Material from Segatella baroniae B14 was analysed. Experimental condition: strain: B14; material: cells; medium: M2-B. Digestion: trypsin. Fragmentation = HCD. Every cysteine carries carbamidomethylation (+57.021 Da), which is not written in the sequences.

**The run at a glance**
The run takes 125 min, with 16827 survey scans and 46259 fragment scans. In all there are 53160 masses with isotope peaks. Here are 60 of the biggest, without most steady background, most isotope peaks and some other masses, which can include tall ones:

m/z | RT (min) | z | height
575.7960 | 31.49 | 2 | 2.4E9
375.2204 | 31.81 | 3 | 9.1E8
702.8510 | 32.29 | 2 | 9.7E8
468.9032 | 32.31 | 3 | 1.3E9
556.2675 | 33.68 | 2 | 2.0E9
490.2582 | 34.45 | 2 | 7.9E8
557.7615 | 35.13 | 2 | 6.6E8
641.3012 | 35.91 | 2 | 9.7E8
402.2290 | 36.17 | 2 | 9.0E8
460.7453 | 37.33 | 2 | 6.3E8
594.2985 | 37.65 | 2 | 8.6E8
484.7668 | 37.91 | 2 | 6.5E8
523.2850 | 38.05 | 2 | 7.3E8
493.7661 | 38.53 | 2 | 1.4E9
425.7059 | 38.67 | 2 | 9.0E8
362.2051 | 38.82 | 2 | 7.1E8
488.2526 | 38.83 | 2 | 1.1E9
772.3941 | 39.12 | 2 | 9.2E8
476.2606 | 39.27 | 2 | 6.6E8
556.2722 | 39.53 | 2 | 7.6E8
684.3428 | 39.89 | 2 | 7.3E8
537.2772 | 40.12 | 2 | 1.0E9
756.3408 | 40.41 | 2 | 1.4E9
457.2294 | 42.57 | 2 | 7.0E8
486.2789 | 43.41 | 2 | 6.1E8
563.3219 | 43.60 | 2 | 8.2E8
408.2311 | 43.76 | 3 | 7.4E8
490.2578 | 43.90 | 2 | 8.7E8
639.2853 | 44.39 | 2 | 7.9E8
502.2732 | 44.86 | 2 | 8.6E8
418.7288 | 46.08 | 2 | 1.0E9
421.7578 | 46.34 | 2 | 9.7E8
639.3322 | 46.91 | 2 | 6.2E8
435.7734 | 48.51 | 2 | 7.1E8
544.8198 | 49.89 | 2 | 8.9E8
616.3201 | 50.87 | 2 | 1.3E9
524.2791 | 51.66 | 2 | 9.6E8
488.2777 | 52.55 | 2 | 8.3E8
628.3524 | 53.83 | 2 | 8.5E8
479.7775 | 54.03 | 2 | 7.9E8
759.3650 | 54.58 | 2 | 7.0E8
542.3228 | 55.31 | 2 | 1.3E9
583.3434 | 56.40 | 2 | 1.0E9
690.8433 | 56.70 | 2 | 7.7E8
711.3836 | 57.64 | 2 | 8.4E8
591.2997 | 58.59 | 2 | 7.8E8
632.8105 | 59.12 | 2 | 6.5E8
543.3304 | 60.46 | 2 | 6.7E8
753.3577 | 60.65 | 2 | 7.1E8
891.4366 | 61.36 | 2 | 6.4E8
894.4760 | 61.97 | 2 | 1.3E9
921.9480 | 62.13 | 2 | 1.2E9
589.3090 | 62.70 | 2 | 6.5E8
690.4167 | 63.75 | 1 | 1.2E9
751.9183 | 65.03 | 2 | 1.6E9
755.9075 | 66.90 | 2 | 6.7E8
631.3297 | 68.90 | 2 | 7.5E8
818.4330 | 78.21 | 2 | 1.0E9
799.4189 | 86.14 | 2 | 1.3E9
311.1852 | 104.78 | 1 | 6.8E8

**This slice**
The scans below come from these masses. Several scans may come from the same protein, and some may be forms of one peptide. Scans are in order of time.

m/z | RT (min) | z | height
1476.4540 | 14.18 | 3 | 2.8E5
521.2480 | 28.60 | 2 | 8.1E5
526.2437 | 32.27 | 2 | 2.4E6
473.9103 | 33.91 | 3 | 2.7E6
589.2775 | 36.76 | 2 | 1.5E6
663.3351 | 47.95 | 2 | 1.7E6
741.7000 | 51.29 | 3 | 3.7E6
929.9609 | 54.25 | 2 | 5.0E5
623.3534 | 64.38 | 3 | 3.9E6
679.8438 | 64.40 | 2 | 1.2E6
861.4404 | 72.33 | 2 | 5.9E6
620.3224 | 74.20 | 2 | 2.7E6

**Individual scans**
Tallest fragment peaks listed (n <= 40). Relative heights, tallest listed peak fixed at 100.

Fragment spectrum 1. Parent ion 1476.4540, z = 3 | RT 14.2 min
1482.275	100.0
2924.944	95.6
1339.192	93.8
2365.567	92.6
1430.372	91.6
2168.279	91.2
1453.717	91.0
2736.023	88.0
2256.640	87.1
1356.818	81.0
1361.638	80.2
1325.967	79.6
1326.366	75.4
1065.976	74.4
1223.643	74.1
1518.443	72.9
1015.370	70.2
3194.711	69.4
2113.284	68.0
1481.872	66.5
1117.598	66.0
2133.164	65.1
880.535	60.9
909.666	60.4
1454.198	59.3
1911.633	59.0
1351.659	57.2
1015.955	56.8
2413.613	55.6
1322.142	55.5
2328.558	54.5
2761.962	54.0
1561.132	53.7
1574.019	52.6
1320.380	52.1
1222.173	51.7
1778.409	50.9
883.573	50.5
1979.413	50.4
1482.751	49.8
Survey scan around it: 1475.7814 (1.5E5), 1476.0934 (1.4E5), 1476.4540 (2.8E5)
Peak labels: no ion series assigned
Peptide candidates: no peptide assigned

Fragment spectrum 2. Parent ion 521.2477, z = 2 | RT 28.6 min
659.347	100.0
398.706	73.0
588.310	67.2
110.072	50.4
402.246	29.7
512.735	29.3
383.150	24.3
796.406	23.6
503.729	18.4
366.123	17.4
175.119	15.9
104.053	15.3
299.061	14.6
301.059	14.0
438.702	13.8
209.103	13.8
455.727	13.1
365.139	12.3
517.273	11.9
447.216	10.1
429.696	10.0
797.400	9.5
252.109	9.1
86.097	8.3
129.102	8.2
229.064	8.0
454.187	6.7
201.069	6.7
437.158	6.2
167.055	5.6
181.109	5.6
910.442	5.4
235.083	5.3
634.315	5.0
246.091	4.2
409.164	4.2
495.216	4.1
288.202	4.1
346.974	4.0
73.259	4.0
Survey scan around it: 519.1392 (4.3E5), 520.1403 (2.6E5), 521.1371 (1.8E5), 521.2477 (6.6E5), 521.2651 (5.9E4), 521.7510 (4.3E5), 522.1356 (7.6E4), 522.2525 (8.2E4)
Peak labels: imm(L/I) = 86.097, imm(M) = 104.053, imm(H) = 110.072, y1 = 175.119, internal-HA-CO = 181.109, internal-HA = 209.103, b2-NH3 = 229.064, b2 = 246.091, internal-NH = 252.109, y2 = 288.202, b3-H2O = 365.139, b3-NH3 = 366.123, b3 = 383.150, y7++ = 398.706, y3 = 402.246, b4-NH3 = 437.158, y8-NH3++ = 447.216, b4 = 454.187, y8++ = 455.727, prec-NH3++ = 512.735, y4 = 517.273, y5 = 588.310, y6 = 659.347, y7 = 796.406, y8 = 910.442
Peptide candidates:
#1 MNHAADNIR (confidence 99%)
Source protein: transketolase (tkt, D8DYQ1, Segatella baroniae)

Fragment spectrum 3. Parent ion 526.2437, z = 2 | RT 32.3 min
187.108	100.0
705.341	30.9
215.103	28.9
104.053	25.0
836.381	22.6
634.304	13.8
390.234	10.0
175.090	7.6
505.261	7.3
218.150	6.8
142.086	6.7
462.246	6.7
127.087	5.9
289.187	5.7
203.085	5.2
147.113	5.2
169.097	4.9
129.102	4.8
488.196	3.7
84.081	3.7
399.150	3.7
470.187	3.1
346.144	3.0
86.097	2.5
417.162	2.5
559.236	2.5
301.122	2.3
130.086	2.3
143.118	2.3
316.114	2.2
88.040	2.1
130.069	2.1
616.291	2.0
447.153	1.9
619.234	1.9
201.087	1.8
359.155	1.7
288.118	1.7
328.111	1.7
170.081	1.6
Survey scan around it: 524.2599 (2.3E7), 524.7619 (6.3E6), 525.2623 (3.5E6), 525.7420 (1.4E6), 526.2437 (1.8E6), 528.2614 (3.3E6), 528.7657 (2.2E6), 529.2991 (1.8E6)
Peak labels: imm(K-NH3) = 84.081, a1 = 88.040, imm(M) = 104.053, y1-H2O = 129.102, y1-NH3 = 130.086, y1 = 147.113, internal-MA-CO = 175.090, a2 = 187.108, internal-AE = 201.087, internal-MA = 203.085, b2 = 215.103, y2 = 218.150, internal-DTA = 288.118, y3 = 289.187, internal-AED = 316.114, b3 = 346.144, internal-DTAA = 359.155, y4 = 390.234, internal-AEDT = 417.162, internal-MAED = 447.153, y5 = 505.261, y6-H2O = 616.291, y6 = 634.304, y7 = 705.341, y8 = 836.381
Peptide candidates:
#1 DVMAEDTAAK isolated at M+1 (confidence 99%)
Source protein: transketolase (tkt, D8DYQ1, Segatella baroniae)

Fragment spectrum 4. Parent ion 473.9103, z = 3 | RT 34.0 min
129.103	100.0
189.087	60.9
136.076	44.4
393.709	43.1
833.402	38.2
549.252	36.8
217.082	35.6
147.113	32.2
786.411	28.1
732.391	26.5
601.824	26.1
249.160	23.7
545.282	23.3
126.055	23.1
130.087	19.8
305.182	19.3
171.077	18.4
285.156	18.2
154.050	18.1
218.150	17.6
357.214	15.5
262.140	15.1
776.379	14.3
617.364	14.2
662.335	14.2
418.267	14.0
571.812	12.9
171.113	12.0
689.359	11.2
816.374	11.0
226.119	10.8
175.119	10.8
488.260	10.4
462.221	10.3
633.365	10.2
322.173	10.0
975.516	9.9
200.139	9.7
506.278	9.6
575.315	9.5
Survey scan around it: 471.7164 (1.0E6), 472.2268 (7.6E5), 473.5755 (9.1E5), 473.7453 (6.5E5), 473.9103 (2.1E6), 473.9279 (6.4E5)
Peak labels: no ion series assigned
Peptide candidates: no peptide assigned
A peptide near this m/z would explain some peaks: LGNLSAEDK (2+, m/z 473.75): y1 = 147.113, b2 = 171.113, y2 = 262.140, b3 = 285.156, y4 = 462.221, y5 = 549.252, y6 = 662.335, y7 = 776.379, y8 = 833.402

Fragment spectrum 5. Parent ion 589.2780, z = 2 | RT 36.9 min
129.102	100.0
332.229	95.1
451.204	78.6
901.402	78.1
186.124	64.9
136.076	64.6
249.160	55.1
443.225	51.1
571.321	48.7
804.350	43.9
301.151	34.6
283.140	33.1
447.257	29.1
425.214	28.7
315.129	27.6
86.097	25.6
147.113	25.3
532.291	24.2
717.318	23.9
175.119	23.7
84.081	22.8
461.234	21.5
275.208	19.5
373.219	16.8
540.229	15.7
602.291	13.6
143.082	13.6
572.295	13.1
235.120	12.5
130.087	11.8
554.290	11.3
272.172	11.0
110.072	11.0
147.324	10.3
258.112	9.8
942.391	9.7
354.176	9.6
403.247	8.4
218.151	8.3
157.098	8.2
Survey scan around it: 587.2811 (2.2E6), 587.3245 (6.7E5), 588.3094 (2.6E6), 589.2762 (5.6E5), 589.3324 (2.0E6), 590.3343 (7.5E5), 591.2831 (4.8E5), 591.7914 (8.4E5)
Peak labels: imm(L/I) = 86.097, imm(Y) = 136.076, y1 = 175.119, a2 = 249.160, y2 = 272.172, y3 = 373.219, b4-H2O = 443.225, y8++ = 451.204, b4 = 461.234, y5 = 602.291, y6 = 717.318, y7 = 804.350, y8 = 901.402
Peptide candidates:
#1 YLPSDNDTPR (confidence 99%)
Source protein: Concanavalin A-like lectin/glucanases superfamily protein (PBR_0226, D8E0A6, Segatella baroniae)

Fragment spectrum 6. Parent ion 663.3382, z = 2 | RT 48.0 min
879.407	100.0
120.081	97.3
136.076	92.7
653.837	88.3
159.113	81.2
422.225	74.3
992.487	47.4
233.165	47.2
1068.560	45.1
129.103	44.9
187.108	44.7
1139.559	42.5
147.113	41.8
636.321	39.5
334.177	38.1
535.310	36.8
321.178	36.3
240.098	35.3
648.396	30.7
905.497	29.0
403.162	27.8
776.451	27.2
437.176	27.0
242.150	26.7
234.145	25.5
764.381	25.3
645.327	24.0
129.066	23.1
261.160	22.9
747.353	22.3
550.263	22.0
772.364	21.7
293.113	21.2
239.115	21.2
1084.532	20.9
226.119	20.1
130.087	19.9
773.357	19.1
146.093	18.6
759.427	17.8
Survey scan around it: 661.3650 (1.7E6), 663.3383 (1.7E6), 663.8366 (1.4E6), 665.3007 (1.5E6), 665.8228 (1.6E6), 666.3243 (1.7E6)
Peak labels: imm(F) = 120.081, y1-H2O = 129.103, y1-NH3 = 130.087, y1 = 147.113, a2 = 159.113, b2 = 187.108, b3 = 334.177, y6 = 636.321, y7 = 764.381, y8 = 879.407, y9 = 992.487, y10 = 1139.559
Peptide candidates:
#1 SVFLDQGETTTK (confidence 90%)
Source protein: Concanavalin A-like lectin/glucanases superfamily protein (PBR_0226, D8E0A6, Segatella baroniae)
Apparently also in the isolation window: QQYEQLITSSK (2+, m/z 662.84): y2 = 234.145, y3 = 321.178, y4 = 422.225, y5 = 535.310, y6 = 648.396, y7 = 776.451, y8 = 905.497, y9 = 1068.560

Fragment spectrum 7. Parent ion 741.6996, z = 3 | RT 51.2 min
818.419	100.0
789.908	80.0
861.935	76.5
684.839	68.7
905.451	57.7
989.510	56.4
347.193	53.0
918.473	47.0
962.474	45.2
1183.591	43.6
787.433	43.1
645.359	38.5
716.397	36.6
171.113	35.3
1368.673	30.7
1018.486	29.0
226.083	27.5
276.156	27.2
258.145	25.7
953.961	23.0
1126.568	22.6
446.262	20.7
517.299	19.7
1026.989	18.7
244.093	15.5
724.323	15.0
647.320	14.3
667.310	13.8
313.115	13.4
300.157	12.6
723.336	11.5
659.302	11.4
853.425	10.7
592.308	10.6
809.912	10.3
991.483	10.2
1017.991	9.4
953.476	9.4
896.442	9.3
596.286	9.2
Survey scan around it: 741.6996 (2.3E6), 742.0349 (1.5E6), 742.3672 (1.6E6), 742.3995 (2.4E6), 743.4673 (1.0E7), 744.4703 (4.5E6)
Peak labels: b2 = 171.113, internal-EN-H2O = 226.083, internal-EN = 244.093, y2-H2O = 258.145, y2 = 276.156, b3 = 300.157, y3 = 347.193, y4 = 446.262, y5 = 517.299, y7 = 645.359, y14-H2O++ = 647.320, y15++ = 684.839, y8 = 716.397, b8-H2O = 724.323, y9 = 787.433, y17++ = 789.908, y18-NH3++ = 809.912, y18++ = 818.419, y19-NH3++ = 853.425, y19++ = 861.935, y20-H2O++ = 896.442, y20++ = 905.451, y10 = 918.473, y21-H2O++ = 953.476, y21-NH3++ = 953.961, y21++ = 962.474, y11 = 989.510, y22-H2O++ = 1017.991, y22-NH3++ = 1018.486, y22++ = 1026.989, y12 = 1126.568, y13 = 1183.591, y15 = 1368.673
Peptide candidates:
#1 GIENSSGPLGQGHAMAAGAAVAEK (confidence 99%)
Source protein: transketolase (tkt, D8DYQ1, Segatella baroniae)

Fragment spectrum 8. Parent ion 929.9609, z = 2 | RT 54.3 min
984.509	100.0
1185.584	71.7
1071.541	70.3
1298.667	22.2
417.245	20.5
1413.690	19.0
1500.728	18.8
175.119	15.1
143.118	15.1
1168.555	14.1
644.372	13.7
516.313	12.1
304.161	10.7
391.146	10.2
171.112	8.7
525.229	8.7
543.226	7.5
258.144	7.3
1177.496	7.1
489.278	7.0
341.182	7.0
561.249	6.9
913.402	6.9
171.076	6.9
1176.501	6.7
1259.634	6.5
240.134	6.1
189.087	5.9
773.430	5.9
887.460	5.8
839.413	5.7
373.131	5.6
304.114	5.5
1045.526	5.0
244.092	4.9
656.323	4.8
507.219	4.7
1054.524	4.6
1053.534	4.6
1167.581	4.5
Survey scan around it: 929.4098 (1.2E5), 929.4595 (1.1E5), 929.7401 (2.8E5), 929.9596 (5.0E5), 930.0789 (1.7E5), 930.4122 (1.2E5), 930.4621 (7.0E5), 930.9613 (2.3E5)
Peak labels: a2 = 143.118, internal-ST-H2O = 171.076, b2 = 171.112, y1 = 175.119, internal-ST = 189.087, b3-H2O = 240.134, internal-NE = 244.092, b3 = 258.144, internal-TSD = 304.114, y2 = 304.161, b4-H2O = 341.182, internal-STSD = 391.146, y3 = 417.245, y4 = 516.313, b6 = 561.249, y5 = 644.372, b7-H2O = 656.323, y7 = 887.460, y8 = 984.509, y9-H2O = 1053.534, y9-NH3 = 1054.524, y9 = 1071.541, y10-H2O = 1167.581, y10-NH3 = 1168.555, y10 = 1185.584, y11 = 1298.667, y12 = 1413.690, y13 = 1500.728
Peptide candidates:
#1 GISTSDLNSPNEQVLER (confidence 99%)
Source protein: Concanavalin A-like lectin/glucanases superfamily protein (PBR_0226, D8E0A6, Segatella baroniae)

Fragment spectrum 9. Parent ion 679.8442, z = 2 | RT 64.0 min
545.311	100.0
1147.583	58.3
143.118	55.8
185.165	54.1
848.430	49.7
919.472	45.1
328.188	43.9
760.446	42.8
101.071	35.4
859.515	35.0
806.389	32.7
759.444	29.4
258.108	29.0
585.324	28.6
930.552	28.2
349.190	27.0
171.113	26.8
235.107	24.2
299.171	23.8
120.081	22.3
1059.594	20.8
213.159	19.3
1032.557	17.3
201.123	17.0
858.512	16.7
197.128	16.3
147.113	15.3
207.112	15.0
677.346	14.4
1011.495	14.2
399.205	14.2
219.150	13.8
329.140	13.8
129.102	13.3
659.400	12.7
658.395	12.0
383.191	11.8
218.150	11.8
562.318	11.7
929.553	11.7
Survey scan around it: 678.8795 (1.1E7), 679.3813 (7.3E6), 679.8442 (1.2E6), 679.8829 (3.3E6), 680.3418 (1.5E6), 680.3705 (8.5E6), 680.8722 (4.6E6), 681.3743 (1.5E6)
Peak labels: imm(F) = 120.081, a2 = 207.112, b2 = 235.107, y8 = 848.430, y9 = 1011.495
Peptide candidates:
#1 SFIYPTVSAMSR (confidence 90%)
Source protein: Concanavalin A-like lectin/glucanases superfamily protein (PBR_0226, D8E0A6, Segatella baroniae)
Apparently also in the isolation window: GIQEAVTIPVMAK (2+, m/z 678.88): y1 = 147.113, b2 = 171.113, y2 = 218.150, b3 = 299.171, y3 = 349.190, y5 = 545.311, y6 = 658.395, y7 = 759.444, y8 = 858.512, y9 = 929.553

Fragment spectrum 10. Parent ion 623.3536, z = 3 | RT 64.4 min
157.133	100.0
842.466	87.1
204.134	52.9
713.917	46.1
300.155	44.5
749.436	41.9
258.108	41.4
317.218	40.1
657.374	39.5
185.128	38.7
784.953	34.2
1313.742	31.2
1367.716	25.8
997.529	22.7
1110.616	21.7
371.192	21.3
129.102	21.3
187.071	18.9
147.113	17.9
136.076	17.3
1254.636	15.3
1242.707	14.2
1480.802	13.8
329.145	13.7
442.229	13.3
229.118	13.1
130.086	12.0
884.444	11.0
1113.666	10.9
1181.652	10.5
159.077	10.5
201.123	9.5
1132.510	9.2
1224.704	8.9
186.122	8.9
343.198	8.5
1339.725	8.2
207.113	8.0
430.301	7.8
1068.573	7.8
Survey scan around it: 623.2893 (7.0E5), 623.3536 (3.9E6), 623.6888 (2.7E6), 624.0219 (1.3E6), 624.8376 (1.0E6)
Peak labels: y1-H2O = 129.102, y1-NH3 = 130.086, y1 = 147.113, a2 = 157.133, internal-DA-CO = 159.077, b2 = 185.128, y2-H2O = 186.122, internal-DA = 187.071, internal-LD-CO = 201.123, y2 = 204.134, internal-LD = 229.118, internal-DAA = 258.108, b3 = 300.155, y3 = 317.218, a4 = 343.198, b4 = 371.192, y4 = 430.301, b5 = 442.229, y12++ = 657.374, y13++ = 713.917, y14++ = 749.436, y15++ = 784.953, y16++ = 842.466, y10 = 1113.666, y11-H2O = 1224.704, y11 = 1242.707, y12 = 1313.742
Peptide candidates:
#1 ALDAAIAESERPTLIIGK (confidence 99%)
Source protein: transketolase (tkt, D8DYQ1, Segatella baroniae)

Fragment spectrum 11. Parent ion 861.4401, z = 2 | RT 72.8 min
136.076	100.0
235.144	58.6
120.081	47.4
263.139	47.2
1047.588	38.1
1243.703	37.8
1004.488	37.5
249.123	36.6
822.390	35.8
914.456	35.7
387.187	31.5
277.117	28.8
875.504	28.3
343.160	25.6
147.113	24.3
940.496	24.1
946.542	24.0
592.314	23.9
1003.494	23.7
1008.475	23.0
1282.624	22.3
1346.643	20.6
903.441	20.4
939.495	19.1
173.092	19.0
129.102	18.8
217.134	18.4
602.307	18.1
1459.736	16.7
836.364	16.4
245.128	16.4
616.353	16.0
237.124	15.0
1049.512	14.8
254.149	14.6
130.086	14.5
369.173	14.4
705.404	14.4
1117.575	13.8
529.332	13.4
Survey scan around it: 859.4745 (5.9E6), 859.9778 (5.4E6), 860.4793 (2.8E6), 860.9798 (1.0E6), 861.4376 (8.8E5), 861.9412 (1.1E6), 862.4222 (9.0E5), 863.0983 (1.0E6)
Peak labels: imm(F) = 120.081, y1-H2O = 129.102, y1-NH3 = 130.086, y1 = 147.113, a2 = 249.123, b2 = 277.117, y6 = 592.314, y7 = 705.404, y9 = 875.504, y10 = 946.542, y11 = 1047.588, y13 = 1243.703
Peptide candidates:
#1 FESDPVTAGLLGGTMVK (confidence 99%)
Source protein: Concanavalin A-like lectin/glucanases superfamily protein (PBR_0226, D8E0A6, Segatella baroniae)

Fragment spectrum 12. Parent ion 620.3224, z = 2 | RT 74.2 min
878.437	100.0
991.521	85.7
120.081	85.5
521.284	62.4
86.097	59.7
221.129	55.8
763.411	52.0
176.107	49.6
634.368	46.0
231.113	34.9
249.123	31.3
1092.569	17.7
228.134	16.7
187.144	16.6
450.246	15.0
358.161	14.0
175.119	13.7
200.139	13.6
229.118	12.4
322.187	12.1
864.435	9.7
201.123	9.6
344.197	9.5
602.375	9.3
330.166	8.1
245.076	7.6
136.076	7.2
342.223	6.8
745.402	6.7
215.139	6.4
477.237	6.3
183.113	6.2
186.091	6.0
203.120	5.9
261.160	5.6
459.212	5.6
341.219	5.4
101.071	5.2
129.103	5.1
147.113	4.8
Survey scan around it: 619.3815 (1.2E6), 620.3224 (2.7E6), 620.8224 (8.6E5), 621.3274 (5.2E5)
Peak labels: imm(L/I) = 86.097, imm(Q) = 101.071, imm(F) = 120.081, y1 = 175.119, internal-TL-CO = 187.144, internal-LD-CO = 201.123, internal-TL = 215.139, a2 = 221.129, internal-LD = 229.118, b2-H2O = 231.113, internal-DE = 245.076, b2 = 249.123, y2 = 322.187, internal-TLD = 330.166, b3-H2O = 344.197, internal-LDE = 358.161, y3 = 450.246, internal-TLDE = 459.212, b4 = 477.237, y4 = 521.284, y5 = 634.368, y6-H2O = 745.402, y6 = 763.411, y7 = 878.437, y8 = 991.521, y9 = 1092.569
Peptide candidates:
#1 FTLDEIAQFR (confidence 99%)
Source protein: transketolase (tkt, D8DYQ1, Segatella baroniae)

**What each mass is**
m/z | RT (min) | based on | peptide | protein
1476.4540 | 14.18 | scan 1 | no label | -
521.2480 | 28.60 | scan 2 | MNHAADNIR | tkt
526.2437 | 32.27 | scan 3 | DVMAEDTAAK isolated at M+1 | tkt
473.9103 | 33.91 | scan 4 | no label | -
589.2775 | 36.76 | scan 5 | YLPSDNDTPR | Concanavalin A-like lectin/glucanases superfamily protein (D8E0A6)
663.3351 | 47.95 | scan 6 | SVFLDQGETTTK | Concanavalin A-like lectin/glucanases superfamily protein (D8E0A6)
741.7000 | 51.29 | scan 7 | GIENSSGPLGQGHAMAAGAAVAEK | tkt
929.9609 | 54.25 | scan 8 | GISTSDLNSPNEQVLER | Concanavalin A-like lectin/glucanases superfamily protein (D8E0A6)
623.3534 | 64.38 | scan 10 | ALDAAIAESERPTLIIGK | tkt
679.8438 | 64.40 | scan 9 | SFIYPTVSAMSR | Concanavalin A-like lectin/glucanases superfamily protein (D8E0A6)
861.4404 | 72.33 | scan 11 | FESDPVTAGLLGGTMVK | Concanavalin A-like lectin/glucanases superfamily protein (D8E0A6)
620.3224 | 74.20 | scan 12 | FTLDEIAQFR | tkt

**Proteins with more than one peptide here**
- Scans 2, 3, 7, 10 and 12: 5 peptides of transketolase (tkt, D8DYQ1, Segatella baroniae). These scans cover residues 1-9, 78-87, 104-127, 188-197 and 219-236 of its 667 residues.
- Scans 5, 6, 8, 9 and 11: 5 peptides of Concanavalin A-like lectin/glucanases superfamily protein (PBR_0226, D8E0A6, Segatella baroniae). These scans cover residues 366-382, 489-505, 1580-1589, 1837-1848 and 2957-2968 of its 3130 residues.